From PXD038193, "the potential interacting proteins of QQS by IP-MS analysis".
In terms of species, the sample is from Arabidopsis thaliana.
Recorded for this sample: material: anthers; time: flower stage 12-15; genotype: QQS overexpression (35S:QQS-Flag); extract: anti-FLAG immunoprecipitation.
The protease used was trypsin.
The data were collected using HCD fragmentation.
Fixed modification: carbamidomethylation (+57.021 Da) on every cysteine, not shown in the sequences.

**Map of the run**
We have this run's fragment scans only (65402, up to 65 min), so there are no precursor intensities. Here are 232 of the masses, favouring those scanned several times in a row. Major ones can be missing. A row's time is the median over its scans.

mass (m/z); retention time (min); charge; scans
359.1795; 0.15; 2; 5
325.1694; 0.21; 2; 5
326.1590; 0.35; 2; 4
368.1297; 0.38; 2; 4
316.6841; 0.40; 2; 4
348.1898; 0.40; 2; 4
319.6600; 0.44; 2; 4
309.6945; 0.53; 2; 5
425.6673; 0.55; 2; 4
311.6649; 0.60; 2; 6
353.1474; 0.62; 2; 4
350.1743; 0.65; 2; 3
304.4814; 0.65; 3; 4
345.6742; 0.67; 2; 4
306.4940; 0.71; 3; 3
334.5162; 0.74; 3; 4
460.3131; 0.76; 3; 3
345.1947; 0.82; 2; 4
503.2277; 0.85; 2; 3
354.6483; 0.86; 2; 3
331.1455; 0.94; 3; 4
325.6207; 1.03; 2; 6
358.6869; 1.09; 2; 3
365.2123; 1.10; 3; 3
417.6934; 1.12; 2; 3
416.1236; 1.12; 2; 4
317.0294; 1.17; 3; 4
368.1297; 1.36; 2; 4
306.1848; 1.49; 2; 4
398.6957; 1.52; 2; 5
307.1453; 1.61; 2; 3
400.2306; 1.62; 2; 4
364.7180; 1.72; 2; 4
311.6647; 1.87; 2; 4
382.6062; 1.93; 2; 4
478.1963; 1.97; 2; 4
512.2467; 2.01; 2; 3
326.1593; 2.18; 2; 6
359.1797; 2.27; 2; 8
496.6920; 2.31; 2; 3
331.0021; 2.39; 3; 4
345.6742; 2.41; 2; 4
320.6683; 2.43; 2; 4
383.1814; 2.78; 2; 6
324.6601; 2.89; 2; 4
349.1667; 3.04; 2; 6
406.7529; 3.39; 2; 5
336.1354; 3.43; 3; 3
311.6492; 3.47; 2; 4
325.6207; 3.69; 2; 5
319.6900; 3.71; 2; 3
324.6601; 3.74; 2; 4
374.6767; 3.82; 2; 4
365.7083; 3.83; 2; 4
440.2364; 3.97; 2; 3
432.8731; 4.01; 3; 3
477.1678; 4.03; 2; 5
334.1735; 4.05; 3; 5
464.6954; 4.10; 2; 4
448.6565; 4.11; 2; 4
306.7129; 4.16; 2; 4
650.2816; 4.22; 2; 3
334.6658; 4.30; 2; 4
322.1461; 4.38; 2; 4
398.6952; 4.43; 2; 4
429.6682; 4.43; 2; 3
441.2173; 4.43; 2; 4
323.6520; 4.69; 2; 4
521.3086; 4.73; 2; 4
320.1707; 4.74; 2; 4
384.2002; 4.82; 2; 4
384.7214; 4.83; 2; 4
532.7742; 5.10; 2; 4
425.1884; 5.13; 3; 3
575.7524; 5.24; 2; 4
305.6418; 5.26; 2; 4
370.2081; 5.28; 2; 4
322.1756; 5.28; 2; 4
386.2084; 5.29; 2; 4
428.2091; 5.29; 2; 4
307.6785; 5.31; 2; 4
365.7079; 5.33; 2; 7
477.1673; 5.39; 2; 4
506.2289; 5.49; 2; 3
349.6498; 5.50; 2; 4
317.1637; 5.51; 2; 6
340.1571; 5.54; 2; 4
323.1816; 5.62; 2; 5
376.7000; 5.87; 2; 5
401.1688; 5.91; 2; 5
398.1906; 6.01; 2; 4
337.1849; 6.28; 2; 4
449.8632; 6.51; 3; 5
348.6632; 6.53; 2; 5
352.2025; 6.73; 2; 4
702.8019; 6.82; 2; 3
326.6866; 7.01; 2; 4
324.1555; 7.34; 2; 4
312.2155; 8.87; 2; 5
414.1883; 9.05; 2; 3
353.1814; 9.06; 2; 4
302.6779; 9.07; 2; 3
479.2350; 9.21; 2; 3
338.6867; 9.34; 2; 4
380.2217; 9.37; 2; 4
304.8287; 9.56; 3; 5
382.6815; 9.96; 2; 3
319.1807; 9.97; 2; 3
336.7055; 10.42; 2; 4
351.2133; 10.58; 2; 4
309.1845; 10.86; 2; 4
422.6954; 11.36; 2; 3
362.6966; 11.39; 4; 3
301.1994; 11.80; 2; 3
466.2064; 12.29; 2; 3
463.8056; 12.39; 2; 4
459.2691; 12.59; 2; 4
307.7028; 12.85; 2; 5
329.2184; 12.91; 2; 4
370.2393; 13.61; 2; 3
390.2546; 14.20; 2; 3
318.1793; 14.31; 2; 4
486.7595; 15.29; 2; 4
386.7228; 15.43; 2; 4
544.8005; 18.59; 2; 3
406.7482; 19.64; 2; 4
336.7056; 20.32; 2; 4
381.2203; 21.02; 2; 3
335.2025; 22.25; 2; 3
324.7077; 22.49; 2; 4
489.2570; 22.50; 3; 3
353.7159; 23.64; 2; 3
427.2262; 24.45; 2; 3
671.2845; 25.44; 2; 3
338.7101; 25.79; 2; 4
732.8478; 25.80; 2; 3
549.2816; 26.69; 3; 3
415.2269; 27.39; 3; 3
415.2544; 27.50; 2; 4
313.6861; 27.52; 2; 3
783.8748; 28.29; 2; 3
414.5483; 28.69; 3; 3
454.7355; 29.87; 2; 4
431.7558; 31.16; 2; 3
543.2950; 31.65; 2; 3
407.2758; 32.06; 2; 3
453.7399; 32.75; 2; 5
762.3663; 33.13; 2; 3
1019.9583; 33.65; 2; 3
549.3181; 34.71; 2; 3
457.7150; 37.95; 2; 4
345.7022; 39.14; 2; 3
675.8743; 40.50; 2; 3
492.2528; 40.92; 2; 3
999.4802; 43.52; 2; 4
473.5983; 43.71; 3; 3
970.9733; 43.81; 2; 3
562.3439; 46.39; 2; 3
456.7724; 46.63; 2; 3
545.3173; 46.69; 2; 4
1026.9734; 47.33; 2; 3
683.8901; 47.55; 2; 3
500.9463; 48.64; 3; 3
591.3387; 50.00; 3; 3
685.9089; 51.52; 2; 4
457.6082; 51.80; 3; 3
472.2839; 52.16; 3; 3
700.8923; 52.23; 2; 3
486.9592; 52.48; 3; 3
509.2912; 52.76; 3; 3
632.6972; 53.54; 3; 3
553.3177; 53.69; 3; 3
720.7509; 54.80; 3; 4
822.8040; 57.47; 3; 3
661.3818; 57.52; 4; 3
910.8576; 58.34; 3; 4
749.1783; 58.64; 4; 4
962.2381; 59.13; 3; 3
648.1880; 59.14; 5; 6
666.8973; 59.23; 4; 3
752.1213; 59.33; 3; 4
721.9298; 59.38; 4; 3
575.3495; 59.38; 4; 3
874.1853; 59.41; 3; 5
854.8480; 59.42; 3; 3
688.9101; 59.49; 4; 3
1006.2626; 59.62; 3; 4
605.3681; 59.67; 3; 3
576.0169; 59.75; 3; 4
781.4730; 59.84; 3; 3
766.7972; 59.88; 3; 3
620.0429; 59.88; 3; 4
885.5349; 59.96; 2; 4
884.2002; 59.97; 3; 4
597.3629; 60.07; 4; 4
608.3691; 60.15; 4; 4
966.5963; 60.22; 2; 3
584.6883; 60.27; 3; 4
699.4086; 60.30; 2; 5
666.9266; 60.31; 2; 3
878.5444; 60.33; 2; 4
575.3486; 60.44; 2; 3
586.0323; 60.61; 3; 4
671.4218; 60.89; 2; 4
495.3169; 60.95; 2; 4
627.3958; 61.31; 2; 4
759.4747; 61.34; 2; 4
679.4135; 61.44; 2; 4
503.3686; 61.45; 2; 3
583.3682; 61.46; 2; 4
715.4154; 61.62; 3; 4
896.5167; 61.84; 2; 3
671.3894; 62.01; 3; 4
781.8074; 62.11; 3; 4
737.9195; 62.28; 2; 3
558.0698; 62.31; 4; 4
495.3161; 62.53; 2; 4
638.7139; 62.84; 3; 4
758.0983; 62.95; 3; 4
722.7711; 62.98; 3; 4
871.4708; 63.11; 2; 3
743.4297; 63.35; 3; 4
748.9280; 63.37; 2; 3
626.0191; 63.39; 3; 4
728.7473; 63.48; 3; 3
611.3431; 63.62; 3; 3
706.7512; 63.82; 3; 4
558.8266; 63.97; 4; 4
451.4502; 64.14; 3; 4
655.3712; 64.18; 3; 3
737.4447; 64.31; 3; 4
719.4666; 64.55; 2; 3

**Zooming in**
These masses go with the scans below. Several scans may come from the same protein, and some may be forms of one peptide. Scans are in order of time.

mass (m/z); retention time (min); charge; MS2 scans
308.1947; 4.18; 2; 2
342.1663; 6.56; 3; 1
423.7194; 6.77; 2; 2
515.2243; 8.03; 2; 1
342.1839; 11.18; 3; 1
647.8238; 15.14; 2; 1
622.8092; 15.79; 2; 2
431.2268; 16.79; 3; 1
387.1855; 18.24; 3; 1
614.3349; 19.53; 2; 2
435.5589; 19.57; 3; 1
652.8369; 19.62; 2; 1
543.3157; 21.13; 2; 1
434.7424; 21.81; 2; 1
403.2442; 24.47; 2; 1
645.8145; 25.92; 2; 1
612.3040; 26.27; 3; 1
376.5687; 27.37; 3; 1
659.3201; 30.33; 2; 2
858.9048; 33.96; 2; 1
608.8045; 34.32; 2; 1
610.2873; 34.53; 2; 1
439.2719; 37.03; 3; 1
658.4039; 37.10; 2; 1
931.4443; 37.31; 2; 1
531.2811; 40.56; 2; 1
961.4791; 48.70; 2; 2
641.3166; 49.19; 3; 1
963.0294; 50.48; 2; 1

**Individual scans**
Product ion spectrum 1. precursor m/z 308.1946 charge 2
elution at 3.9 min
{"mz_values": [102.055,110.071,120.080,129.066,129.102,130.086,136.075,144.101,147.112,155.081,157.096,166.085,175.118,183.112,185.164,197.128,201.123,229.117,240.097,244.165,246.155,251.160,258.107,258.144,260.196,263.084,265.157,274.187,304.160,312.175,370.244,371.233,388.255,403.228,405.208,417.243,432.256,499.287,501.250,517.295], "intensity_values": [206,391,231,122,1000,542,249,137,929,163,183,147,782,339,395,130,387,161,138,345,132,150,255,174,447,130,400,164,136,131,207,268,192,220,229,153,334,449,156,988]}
Peptide call: VLAGAGK (85%)
Interpreted peaks: 147.112 -> y1 | 403.228 -> y5 | 129.102 -> y1-H2O | 130.086 -> y1-NH3 | 258.144 -> y3-NH3 | 499.287 -> y6-NH3 | 185.164 -> a2

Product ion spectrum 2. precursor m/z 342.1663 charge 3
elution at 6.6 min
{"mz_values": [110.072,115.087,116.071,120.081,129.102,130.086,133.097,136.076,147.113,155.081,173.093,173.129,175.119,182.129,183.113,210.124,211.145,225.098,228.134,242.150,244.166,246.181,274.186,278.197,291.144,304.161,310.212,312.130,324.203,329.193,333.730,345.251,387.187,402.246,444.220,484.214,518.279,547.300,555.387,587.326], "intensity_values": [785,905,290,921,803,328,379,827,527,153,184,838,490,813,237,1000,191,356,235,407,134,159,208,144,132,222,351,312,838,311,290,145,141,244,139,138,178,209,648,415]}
Peptide call: LNESHDGPR (99%)
Interpreted peaks: 175.119 -> y1 | 329.193 -> y3 | 444.220 -> y4 | 291.144 -> y5(2+) | 228.134 -> b2 | 210.124 -> b2-H2O | 110.072 -> immonium H

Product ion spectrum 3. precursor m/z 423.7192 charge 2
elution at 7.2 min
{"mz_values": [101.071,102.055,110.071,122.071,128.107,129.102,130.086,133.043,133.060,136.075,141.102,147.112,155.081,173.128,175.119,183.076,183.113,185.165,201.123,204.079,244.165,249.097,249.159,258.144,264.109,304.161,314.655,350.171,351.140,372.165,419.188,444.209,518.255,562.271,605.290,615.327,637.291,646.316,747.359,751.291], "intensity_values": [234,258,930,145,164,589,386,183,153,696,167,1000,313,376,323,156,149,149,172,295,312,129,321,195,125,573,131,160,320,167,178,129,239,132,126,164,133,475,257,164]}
Peptide call: VTQVDER (99%)
Interpreted peaks: 175.119 -> y1 | 304.161 -> y2 | 419.188 -> y3 | 518.255 -> y4 | 646.316 -> y5 | 747.359 -> y6 | 201.123 -> b2 | 314.655 -> y5-H2O(2+) | 183.113 -> b2-H2O | 173.128 -> a2 | 444.209 -> TQVD internal | 101.071 -> immonium Q | 102.055 -> immonium E

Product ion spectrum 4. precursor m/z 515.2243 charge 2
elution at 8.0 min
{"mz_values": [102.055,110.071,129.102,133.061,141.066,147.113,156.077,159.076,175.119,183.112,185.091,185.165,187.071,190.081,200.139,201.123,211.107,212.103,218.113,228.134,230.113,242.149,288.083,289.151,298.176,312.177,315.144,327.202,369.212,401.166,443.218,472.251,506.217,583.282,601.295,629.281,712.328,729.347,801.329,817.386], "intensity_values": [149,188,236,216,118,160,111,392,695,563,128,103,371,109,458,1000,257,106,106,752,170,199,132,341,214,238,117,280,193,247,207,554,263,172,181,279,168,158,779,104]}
Peptide call: EVGDDAMHR (99%)
Interpreted peaks: 175.119 -> y1 | 312.177 -> y2 | 443.218 -> y3 | 629.281 -> y5 | 315.144 -> y5(2+) | 801.329 -> y7 | 401.166 -> b4 | 211.107 -> b2-H2O | 102.055 -> a1 | 201.123 -> a2 | 506.217 -> precursor-H2O(2+) | 288.083 -> GDD internal | 110.071 -> immonium H

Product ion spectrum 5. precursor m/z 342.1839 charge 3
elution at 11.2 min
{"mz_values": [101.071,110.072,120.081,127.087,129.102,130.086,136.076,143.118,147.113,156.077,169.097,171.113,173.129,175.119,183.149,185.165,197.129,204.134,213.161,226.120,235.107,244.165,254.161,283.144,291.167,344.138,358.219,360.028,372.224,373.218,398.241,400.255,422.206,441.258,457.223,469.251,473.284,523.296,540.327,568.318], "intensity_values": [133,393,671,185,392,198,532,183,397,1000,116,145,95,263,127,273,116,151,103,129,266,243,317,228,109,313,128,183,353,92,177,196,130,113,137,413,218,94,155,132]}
Peptide call: RPSQVIGMH (99%)
Interpreted peaks: 156.077 -> y1 | 344.138 -> y3 | 457.223 -> y4 | 254.161 -> b2 | 469.251 -> b4 | 568.318 -> b5 | 441.258 -> a4 | 540.327 -> a5 | 398.241 -> QVIG internal | 101.071 -> immonium Q | 110.072 -> immonium H

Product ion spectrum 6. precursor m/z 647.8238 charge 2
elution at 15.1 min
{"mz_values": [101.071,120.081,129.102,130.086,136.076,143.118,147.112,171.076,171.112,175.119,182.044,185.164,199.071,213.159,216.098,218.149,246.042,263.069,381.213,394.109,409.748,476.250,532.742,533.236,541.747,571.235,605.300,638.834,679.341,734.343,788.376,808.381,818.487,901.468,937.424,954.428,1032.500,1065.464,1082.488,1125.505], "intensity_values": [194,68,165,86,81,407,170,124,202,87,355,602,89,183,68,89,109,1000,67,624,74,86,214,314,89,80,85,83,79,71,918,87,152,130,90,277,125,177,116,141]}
Peptide call: VIQGYESHSFK (99%)
Interpreted peaks: 147.112 -> y1 | 381.213 -> y3 | 605.300 -> y5 | 734.343 -> y6 | 954.428 -> y8 | 1082.488 -> y9 | 541.747 -> y9(2+) | 213.159 -> b2 | 129.102 -> y1-H2O | 130.086 -> y1-NH3 | 1065.464 -> y9-NH3 | 532.742 -> y9-H2O(2+) | 533.236 -> y9-NH3(2+) | 185.164 -> a2 | 101.071 -> immonium Q | 120.081 -> immonium F | 136.076 -> immonium Y
Probably co-isolated: AVSTEEGEQFAK/2 at m/z 648.31, with 171.112 -> b2 | 218.149 -> y2 | 679.341 -> y6 | 808.381 -> y7 | 937.424 -> y8 | 1125.505 -> y10

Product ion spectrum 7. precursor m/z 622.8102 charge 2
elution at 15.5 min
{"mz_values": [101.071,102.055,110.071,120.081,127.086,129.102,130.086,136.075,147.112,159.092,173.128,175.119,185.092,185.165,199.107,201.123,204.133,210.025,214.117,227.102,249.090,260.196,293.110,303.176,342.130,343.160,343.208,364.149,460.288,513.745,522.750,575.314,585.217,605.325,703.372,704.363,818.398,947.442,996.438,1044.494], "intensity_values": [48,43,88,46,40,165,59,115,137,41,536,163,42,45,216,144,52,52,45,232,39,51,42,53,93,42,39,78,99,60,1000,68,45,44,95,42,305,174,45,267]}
Peptide call: SIPEDQDTAIR (99%)
Interpreted peaks: 175.119 -> y1 | 460.288 -> y4 | 575.314 -> y5 | 703.372 -> y6 | 818.398 -> y7 | 947.442 -> y8 | 1044.494 -> y9 | 522.750 -> y9(2+) | 201.123 -> b2 | 513.745 -> y9-H2O(2+) | 173.128 -> a2 | 199.107 -> PE-CO internal | 227.102 -> PE internal | 342.130 -> PED internal | 585.217 -> PEDQD internal | 101.071 -> immonium Q | 102.055 -> immonium E

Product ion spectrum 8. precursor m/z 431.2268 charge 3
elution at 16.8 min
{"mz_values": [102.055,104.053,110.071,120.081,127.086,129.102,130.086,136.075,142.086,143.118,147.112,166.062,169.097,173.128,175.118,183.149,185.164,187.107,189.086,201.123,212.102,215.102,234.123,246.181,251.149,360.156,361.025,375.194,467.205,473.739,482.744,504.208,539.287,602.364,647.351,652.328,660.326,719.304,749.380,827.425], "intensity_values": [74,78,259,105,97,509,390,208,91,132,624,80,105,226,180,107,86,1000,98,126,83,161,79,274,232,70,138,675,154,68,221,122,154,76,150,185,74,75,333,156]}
Peptide call: DVLHSHEDIVK (99%)
Interpreted peaks: 147.112 -> y1 | 246.181 -> y2 | 827.425 -> y7 | 482.744 -> y8(2+) | 539.287 -> y9(2+) | 215.102 -> b2 | 467.205 -> b8(2+) | 129.102 -> y1-H2O | 130.086 -> y1-NH3 | 473.739 -> y8-H2O(2+) | 187.107 -> a2 | 251.149 -> LH internal | 102.055 -> immonium E | 110.071 -> immonium H

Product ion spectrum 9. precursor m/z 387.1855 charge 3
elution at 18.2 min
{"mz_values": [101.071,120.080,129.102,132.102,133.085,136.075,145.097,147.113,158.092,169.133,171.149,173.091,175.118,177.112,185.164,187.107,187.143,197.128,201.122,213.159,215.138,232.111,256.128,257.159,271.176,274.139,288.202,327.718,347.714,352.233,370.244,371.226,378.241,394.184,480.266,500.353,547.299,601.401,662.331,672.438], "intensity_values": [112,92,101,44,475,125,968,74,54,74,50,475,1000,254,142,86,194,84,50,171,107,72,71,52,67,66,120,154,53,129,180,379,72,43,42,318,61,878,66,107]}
Peptide call: CVIFCHAPR (90%)
Interpreted peaks: 175.118 -> y1 | 480.266 -> y4 | 394.184 -> y6(2+) | 158.092 -> y1-NH3 | 232.111 -> a2 | 120.080 -> immonium F

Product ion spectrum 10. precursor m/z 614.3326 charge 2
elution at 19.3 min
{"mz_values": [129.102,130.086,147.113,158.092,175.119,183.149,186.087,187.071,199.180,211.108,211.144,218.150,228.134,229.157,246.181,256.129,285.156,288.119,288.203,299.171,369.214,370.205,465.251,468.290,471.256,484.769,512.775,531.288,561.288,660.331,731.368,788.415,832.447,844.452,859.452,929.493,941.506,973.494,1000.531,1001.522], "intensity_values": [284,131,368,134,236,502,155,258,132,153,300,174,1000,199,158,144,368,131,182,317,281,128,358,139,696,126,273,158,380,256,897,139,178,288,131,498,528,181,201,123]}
Peptide call: INAPSQEEIVK (99%)
Interpreted peaks: 147.113 -> y1 | 246.181 -> y2 | 832.447 -> y7 | 929.493 -> y8 | 465.251 -> y8(2+) | 1000.531 -> y9 | 228.134 -> b2 | 299.171 -> b3 | 129.102 -> y1-H2O | 130.086 -> y1-NH3 | 229.157 -> y2-NH3 | 211.108 -> b2-NH3 | 256.129 -> APS internal

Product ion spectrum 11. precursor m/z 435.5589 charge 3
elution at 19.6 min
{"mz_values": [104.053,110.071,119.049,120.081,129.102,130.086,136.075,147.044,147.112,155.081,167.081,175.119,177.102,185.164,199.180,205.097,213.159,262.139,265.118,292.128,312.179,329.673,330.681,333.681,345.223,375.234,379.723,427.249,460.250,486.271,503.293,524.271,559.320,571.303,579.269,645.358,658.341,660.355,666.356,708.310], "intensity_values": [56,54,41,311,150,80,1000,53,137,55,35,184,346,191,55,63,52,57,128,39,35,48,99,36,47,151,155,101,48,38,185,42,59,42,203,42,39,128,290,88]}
Peptide call: YGPVNHIYVDK (90%)
Interpreted peaks: 147.112 -> y1 | 262.139 -> y2 | 524.271 -> y4 | 571.303 -> y10(2+) | 129.102 -> y1-H2O | 130.086 -> y1-NH3 | 110.071 -> immonium H | 136.075 -> immonium Y

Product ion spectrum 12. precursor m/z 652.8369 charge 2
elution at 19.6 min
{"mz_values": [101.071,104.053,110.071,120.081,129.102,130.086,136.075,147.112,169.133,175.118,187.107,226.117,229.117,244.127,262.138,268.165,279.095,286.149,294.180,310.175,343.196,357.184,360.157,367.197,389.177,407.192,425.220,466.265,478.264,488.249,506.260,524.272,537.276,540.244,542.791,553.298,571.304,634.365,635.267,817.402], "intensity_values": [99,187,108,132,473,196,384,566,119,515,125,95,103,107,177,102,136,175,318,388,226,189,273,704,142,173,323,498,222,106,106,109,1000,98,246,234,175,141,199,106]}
The same neutral mass as scan 11, at another charge and at about the same time. The peaks in common include scan 11's y1, y2, y4 and y10(2+).
Peptide call: YGPVNHIYVDK (99%)
Interpreted peaks: 147.112 -> y1 | 262.138 -> y2 | 524.272 -> y4 | 542.791 -> y9(2+) | 571.304 -> y10(2+) | 129.102 -> y1-H2O | 130.086 -> y1-NH3 | 244.127 -> y2-H2O | 343.196 -> y3-H2O | 506.260 -> y4-H2O | 310.175 -> y5-H2O(2+) | 110.071 -> immonium H | 136.075 -> immonium Y

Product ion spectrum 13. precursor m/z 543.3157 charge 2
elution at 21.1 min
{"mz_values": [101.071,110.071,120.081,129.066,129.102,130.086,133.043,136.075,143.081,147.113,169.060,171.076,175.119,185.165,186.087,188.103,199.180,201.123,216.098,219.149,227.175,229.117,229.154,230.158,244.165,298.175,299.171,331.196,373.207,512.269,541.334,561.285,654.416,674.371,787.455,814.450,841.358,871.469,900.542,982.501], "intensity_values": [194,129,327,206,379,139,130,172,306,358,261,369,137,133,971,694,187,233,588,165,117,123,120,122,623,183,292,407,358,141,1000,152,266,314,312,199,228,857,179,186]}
Peptide call: GQIIISTPEK (99%)
Interpreted peaks: 147.113 -> y1 | 373.207 -> y3 | 561.285 -> y5 | 674.371 -> y6 | 787.455 -> y7 | 900.542 -> y8 | 186.087 -> b2 | 299.171 -> b3 | 129.102 -> y1-H2O | 130.086 -> y1-NH3 | 169.060 -> b2-NH3 | 101.071 -> immonium Q

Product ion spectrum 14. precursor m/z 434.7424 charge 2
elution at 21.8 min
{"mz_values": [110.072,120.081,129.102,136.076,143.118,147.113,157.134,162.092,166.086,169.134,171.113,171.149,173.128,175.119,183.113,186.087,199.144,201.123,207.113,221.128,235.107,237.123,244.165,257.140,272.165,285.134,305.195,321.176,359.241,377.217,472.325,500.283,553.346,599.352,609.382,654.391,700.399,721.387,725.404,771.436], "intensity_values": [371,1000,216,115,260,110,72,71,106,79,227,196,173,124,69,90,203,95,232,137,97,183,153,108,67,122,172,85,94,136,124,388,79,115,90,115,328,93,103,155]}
Peptide call: unassigned

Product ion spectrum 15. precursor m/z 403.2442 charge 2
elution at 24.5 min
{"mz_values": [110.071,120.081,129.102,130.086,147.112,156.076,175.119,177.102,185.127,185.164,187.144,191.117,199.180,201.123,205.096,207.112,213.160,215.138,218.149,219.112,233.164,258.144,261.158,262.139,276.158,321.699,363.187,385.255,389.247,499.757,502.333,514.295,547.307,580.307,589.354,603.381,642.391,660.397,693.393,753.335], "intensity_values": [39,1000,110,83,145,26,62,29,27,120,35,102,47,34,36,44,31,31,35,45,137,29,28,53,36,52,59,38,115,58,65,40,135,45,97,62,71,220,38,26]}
Peptide call: no peptide assigned

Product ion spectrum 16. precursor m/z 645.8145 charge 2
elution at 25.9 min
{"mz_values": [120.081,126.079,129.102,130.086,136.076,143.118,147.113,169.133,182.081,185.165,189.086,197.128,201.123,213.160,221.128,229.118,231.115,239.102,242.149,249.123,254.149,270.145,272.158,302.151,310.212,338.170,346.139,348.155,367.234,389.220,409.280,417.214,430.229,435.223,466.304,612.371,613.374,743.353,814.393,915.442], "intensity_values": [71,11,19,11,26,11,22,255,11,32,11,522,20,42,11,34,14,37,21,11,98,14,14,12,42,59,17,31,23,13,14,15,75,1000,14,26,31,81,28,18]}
Peptide call: LDFTAPSEPGEK (90%)
Interpreted peaks: 147.113 -> y1 | 430.229 -> y4 | 743.353 -> y7 | 814.393 -> y8 | 915.442 -> y9 | 229.118 -> b2 | 129.102 -> y1-H2O | 130.086 -> y1-NH3 | 201.123 -> a2 | 120.081 -> immonium F

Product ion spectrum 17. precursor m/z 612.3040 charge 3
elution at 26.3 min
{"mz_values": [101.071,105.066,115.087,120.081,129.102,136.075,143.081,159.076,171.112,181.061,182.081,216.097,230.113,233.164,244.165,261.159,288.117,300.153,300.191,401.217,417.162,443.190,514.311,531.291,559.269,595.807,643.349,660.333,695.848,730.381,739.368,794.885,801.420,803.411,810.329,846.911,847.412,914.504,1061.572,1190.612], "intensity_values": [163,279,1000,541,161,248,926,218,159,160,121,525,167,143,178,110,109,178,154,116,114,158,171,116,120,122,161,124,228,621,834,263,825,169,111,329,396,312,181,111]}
Peptide call: AASQSAEEFLASENRPK (99%)
Interpreted peaks: 244.165 -> y2 | 514.311 -> y4 | 643.349 -> y5 | 730.381 -> y6 | 801.420 -> y7 | 401.217 -> y7(2+) | 914.504 -> y8 | 1061.572 -> y9 | 531.291 -> y9(2+) | 1190.612 -> y10 | 595.807 -> y10(2+) | 660.333 -> y11(2+) | 695.848 -> y12(2+) | 739.368 -> y13(2+) | 846.911 -> y15(2+) | 143.081 -> b2 | 230.113 -> b3 | 129.102 -> y1-H2O | 794.885 -> y14-NH3(2+) | 115.087 -> a2 | 159.076 -> AS internal | 216.097 -> SQ internal | 233.164 -> FL-CO internal | 261.159 -> FL internal | 288.117 -> SAE internal | 417.162 -> SAEE internal | 101.071 -> immonium Q | 120.081 -> immonium F | 847.412 -> y15(2+)+i

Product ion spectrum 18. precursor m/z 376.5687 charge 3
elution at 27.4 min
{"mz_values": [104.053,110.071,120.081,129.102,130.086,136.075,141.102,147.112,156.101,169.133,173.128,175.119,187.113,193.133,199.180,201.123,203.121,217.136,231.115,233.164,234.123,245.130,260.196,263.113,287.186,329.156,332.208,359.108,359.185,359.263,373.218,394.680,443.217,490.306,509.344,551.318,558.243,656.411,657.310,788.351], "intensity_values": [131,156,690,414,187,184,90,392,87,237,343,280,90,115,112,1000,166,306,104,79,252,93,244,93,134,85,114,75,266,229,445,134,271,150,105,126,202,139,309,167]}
Peptide call: KPAIVFVPTR (90%)
Interpreted peaks: 175.119 -> y1 | 373.218 -> y3 | 187.113 -> y3(2+) | 509.344 -> b5 | 656.411 -> b6 | 120.081 -> immonium F
Probably co-isolated: DIIMVDHMR/3 at m/z 377.19, with 443.217 -> y3 | 558.243 -> y4 | 657.310 -> y5 | 788.351 -> y6

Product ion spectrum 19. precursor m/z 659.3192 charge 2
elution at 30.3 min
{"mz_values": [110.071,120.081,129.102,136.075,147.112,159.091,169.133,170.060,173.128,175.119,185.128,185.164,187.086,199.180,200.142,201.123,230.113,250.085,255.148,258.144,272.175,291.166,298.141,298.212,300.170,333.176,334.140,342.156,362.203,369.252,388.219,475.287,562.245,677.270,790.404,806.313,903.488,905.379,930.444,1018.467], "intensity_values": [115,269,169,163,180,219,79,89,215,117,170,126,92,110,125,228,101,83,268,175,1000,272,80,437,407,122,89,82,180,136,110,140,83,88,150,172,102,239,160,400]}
Peptide call: WIIVEDNDGEK (99%)
Interpreted peaks: 147.112 -> y1 | 333.176 -> y3 | 562.245 -> y5 | 677.270 -> y6 | 806.313 -> y7 | 905.379 -> y8 | 1018.467 -> y9 | 300.170 -> b2 | 129.102 -> y1-H2O | 258.144 -> y2-H2O | 272.175 -> a2 | 159.091 -> immonium W

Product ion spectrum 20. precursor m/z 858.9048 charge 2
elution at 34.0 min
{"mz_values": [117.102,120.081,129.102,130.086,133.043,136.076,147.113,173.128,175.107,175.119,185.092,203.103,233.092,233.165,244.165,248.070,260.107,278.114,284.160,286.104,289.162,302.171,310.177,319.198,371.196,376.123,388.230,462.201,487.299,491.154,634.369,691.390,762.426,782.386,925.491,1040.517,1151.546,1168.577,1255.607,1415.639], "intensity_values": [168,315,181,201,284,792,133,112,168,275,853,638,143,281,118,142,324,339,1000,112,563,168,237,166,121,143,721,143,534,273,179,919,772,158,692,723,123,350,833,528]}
Peptide call: TTVCSQDYAGFVVNR (99%)
Interpreted peaks: 175.119 -> y1 | 289.162 -> y2 | 388.230 -> y3 | 487.299 -> y4 | 634.369 -> y5 | 691.390 -> y6 | 762.426 -> y7 | 925.491 -> y8 | 1040.517 -> y9 | 1168.577 -> y10 | 1255.607 -> y11 | 1415.639 -> y12 | 203.103 -> b2 | 302.171 -> b3 | 462.201 -> b4 | 1151.546 -> y10-NH3 | 185.092 -> b2-H2O | 284.160 -> b3-H2O | 175.107 -> a2 | 248.070 -> CS internal | 260.107 -> VC internal | 491.154 -> CSQD internal | 120.081 -> immonium F | 133.043 -> immonium C(cam) | 136.076 -> immonium Y

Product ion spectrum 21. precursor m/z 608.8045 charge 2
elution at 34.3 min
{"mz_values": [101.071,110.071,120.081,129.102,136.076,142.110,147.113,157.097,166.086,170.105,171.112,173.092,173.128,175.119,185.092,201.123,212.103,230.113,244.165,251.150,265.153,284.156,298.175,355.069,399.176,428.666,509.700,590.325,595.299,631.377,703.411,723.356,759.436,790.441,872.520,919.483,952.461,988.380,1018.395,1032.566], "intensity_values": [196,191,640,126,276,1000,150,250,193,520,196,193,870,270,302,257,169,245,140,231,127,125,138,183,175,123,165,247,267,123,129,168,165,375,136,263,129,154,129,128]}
Peptide call: HFNPVQTQVF (65%)
Interpreted peaks: 166.086 -> y1 | 265.153 -> y2 | 399.176 -> b3 | 595.299 -> b5 | 723.356 -> b6 | 952.461 -> b8 | 101.071 -> immonium Q | 110.071 -> immonium H | 120.081 -> immonium F

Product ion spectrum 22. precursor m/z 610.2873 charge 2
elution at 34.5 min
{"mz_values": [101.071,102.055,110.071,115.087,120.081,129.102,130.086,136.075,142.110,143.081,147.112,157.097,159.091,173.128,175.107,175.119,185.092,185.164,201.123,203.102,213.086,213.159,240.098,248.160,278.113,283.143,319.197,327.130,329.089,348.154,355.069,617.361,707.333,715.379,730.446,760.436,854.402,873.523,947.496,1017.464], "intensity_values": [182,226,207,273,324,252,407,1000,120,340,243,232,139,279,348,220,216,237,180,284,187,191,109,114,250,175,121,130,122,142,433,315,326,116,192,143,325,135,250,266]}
Peptide call: TTYFSWDATK (99%)
Interpreted peaks: 147.112 -> y1 | 248.160 -> y2 | 319.197 -> y3 | 707.333 -> y6 | 854.402 -> y7 | 1017.464 -> y8 | 203.102 -> b2 | 129.102 -> y1-H2O | 130.086 -> y1-NH3 | 185.092 -> b2-H2O | 348.154 -> b3-H2O | 175.107 -> a2 | 120.081 -> immonium F | 136.075 -> immonium Y | 159.091 -> immonium W

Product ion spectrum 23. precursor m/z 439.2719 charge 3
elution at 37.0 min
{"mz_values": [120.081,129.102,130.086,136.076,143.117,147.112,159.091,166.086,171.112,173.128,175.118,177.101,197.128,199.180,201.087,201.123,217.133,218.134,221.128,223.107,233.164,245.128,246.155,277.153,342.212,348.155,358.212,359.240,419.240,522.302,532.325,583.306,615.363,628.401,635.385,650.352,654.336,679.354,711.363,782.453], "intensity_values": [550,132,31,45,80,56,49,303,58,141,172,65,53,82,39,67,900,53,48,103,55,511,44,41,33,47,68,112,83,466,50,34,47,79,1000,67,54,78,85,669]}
Peptide call: VAEFLKPGITLK (90%)
Interpreted peaks: 147.112 -> y1 | 628.401 -> y6 | 171.112 -> b2 | 129.102 -> y1-H2O | 130.086 -> y1-NH3 | 143.117 -> a2 | 120.081 -> immonium F

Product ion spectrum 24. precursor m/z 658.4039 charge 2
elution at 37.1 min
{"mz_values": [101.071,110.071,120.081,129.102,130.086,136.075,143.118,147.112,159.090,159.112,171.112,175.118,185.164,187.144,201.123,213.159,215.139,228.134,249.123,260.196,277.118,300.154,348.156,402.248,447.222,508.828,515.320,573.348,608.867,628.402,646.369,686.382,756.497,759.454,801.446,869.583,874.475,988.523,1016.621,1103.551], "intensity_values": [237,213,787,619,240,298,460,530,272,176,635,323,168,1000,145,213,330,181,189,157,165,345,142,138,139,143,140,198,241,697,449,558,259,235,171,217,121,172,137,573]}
The same neutral mass as scan 23, at another charge and at about the same time. Recurring here: scan 23's b2, y1 and y6.
Peptide call: VAEFLKPGITLK (99%)
Interpreted peaks: 147.112 -> y1 | 260.196 -> y2 | 628.402 -> y6 | 756.497 -> y7 | 869.583 -> y8 | 508.828 -> y9(2+) | 573.348 -> y10(2+) | 608.867 -> y11(2+) | 171.112 -> b2 | 300.154 -> b3 | 447.222 -> b4 | 129.102 -> y1-H2O | 130.086 -> y1-NH3 | 143.118 -> a2 | 187.144 -> IT-CO internal | 215.139 -> IT internal | 249.123 -> EF-CO internal | 277.118 -> EF internal | 348.156 -> AEF internal | 120.081 -> immonium F

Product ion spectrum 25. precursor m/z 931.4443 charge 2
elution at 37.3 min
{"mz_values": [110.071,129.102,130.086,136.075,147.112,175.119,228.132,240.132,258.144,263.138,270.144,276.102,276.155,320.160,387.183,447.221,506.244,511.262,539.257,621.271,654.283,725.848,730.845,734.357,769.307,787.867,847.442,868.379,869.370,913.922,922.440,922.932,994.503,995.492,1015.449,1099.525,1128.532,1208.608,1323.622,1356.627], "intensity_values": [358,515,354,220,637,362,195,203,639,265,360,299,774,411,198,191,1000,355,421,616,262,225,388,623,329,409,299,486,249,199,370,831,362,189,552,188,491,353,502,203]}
Peptide call: SSLNHDDVFILDTEEK (99%)
Interpreted peaks: 147.112 -> y1 | 276.155 -> y2 | 506.244 -> y4 | 621.271 -> y5 | 734.357 -> y6 | 847.442 -> y7 | 994.503 -> y8 | 1208.608 -> y10 | 1323.622 -> y11 | 730.845 -> y12(2+) | 787.867 -> y13(2+) | 539.257 -> b5 | 654.283 -> b6 | 769.307 -> b7 | 868.379 -> b8 | 1015.449 -> b9 | 1128.532 -> b10 | 1356.627 -> b12 | 129.102 -> y1-H2O | 130.086 -> y1-NH3 | 258.144 -> y2-H2O | 387.183 -> y3-H2O | 270.144 -> b3-H2O | 511.262 -> a5 | 922.440 -> precursor-H2O(2+) | 922.932 -> precursor-NH3(2+) | 228.132 -> LN internal | 110.071 -> immonium H

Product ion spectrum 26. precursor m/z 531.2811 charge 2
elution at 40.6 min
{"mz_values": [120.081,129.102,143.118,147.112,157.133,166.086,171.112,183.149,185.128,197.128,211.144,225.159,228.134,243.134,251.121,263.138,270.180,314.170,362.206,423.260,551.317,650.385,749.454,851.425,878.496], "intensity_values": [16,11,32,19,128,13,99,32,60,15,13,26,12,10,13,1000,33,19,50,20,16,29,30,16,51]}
Peptide call: PLEGGVASGFK (30%)
Interpreted peaks: 147.112 -> y1 | 851.425 -> y9 | 211.144 -> b2 | 129.102 -> y1-H2O | 183.149 -> a2 | 120.081 -> immonium F

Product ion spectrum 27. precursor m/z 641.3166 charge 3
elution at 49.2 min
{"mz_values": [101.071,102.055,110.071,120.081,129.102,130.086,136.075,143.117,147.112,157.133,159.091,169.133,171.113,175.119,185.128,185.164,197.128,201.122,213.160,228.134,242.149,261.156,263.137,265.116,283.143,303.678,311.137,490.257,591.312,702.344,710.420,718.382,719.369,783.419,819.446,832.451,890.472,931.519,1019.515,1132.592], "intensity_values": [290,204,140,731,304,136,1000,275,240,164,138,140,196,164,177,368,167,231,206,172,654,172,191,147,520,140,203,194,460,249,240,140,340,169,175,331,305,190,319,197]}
Peptide call: FYMGDTYIVLQTTQNK (99%)
Interpreted peaks: 147.112 -> y1 | 261.156 -> y2 | 490.257 -> y4 | 591.312 -> y5 | 719.369 -> y6 | 832.451 -> y7 | 931.519 -> y8 | 311.137 -> b2 | 129.102 -> y1-H2O | 130.086 -> y1-NH3 | 702.344 -> y6-NH3 | 283.143 -> a2 | 185.164 -> IV-CO internal | 213.160 -> IV internal | 242.149 -> LQ internal | 265.116 -> TY internal | 101.071 -> immonium Q | 120.081 -> immonium F | 136.075 -> immonium Y

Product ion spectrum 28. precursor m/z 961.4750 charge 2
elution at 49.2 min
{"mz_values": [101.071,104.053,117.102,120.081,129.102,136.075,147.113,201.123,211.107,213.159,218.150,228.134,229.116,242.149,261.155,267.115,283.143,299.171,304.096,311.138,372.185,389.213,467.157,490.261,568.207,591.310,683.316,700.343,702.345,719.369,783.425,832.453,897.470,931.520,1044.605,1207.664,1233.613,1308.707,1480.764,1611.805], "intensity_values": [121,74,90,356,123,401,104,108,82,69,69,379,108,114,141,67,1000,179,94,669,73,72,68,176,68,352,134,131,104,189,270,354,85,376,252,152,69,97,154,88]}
Same neutral mass as scan 27, in a different charge state and at about the same time. The peaks in common include that scan's b2, y1, y2, y4, y5, y6, y7 and y8.
Peptide call: FYMGDTYIVLQTTQNK (99%)
Interpreted peaks: 147.113 -> y1 | 261.155 -> y2 | 389.213 -> y3 | 490.261 -> y4 | 591.310 -> y5 | 719.369 -> y6 | 832.453 -> y7 | 931.520 -> y8 | 1044.605 -> y9 | 1207.664 -> y10 | 1308.707 -> y11 | 1480.764 -> y13 | 1611.805 -> y14 | 311.138 -> b2 | 129.102 -> y1-H2O | 372.185 -> y3-NH3 | 702.345 -> y6-NH3 | 283.143 -> a2 | 213.159 -> IV internal | 242.149 -> LQ internal | 304.096 -> MGD internal | 467.157 -> YMGD internal | 101.071 -> immonium Q | 104.053 -> immonium M | 120.081 -> immonium F | 136.075 -> immonium Y

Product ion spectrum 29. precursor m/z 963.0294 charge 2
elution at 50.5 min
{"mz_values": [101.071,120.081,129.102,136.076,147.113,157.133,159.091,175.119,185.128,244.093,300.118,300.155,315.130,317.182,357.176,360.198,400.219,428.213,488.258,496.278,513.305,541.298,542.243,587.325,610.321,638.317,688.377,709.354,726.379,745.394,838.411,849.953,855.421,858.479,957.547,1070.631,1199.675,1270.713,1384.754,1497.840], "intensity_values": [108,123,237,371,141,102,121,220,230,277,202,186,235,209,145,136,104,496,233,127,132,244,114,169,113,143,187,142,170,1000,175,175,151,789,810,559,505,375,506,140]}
Peptide call: LADQLNAEIVLGTVQNAR (99%)
Interpreted peaks: 175.119 -> y1 | 360.198 -> y3 | 488.258 -> y4 | 587.325 -> y5 | 688.377 -> y6 | 745.394 -> y7 | 858.479 -> y8 | 957.547 -> y9 | 1070.631 -> y10 | 1199.675 -> y11 | 1270.713 -> y12 | 1384.754 -> y13 | 1497.840 -> y14 | 185.128 -> b2 | 300.155 -> b3 | 428.213 -> b4 | 541.298 -> b5 | 726.379 -> b7 | 855.421 -> b8 | 638.317 -> b6-NH3 | 709.354 -> b7-NH3 | 157.133 -> a2 | 400.219 -> a4 | 513.305 -> a5 | 244.093 -> DQ internal | 315.130 -> ADQ internal | 357.176 -> DQL internal | 101.071 -> immonium Q

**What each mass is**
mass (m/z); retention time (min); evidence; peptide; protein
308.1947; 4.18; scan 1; VLAGAGK; BRR2A
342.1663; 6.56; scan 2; LNESHDGPR; VLN2
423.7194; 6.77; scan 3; VTQVDER; VLN2
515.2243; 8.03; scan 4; EVGDDAMHR; 3-hydroxyacyl-CoA dehydrogenase family protein (Q9LDF5)
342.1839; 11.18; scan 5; RPSQVIGMH; 3-hydroxyacyl-CoA dehydrogenase family protein (Q9LDF5)
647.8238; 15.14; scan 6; VIQGYESHSFK; VLN2
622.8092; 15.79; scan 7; SIPEDQDTAIR; VLN2
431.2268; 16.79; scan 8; DVLHSHEDIVK; BRR2A
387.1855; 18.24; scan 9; CVIFCHAPR; BRR2A (or a close relative)
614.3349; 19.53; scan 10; INAPSQEEIVK; RFC3
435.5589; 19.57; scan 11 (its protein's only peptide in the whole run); YGPVNHIYVDK; Splicing factor-like protein (Q9FIB8) (rests on one peptide)
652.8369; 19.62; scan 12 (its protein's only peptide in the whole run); YGPVNHIYVDK; Splicing factor-like protein (Q9FIB8) (rests on one peptide)
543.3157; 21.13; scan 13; GQIIISTPEK; BRR2A (or a close relative)
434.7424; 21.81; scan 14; no label; -
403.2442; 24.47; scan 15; no label; -
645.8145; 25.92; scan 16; LDFTAPSEPGEK; BRR2A
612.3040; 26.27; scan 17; AASQSAEEFLASENRPK; VLN2
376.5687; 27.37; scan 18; KPAIVFVPTR; BRR2A (or a close relative)
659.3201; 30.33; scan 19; WIIVEDNDGEK; BRR2A (or a close relative)
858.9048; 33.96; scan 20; TTVCSQDYAGFVVNR; 3-hydroxyacyl-CoA dehydrogenase family protein (Q9LDF5)
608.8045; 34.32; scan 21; HFNPVQTQVF (uncertain); BRR2A (or a close relative), if the peptide is right
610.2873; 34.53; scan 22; TTYFSWDATK; VLN2
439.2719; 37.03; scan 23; VAEFLKPGITLK; VLN2
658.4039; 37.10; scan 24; VAEFLKPGITLK; VLN2
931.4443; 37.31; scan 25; SSLNHDDVFILDTEEK; VLN2
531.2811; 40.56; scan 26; PLEGGVASGFK (only a guess); VLN2 (or a close relative), if the peptide is right
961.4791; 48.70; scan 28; FYMGDTYIVLQTTQNK; VLN2 (or a close relative)
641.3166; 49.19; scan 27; FYMGDTYIVLQTTQNK; VLN2 (or a close relative)
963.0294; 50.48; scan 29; LADQLNAEIVLGTVQNAR; BRR2A

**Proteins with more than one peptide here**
- Scans 1, 8, 9, 13, 16, 18, 19 and 29: 8 peptides of DExH-box ATP-dependent RNA helicase DExH12 (BRR2A, Q9SYP1). These scans cover residues 736-742, 784-794, 921-938, 1246-1256, 1447-1456, 1583-1592, 1729-1737 and 2125-2136 of its 2171 residues. 4 of the peptides could also come from a close relative. Scan 21 may belong here too.
- Scans 2, 3, 6, 7, 17, 22, 23, 24, 25, 27 and 28: 9 peptides of Villin-2 (VLN2, O81644). These scans cover residues 40-55, 158-173, 295-301, 303-319, 326-336, 444-454, 576-587, 712-721 and 783-791 of its 976 residues. 1 of the peptides could also come from a close relative. Scan 26 may belong here too.
- Scans 4, 5 and 20: 3 peptides of 3-hydroxyacyl-CoA dehydrogenase family protein (At3g15290, Q9LDF5). These scans cover residues 63-71, 133-141 and 178-192 of its 294 residues.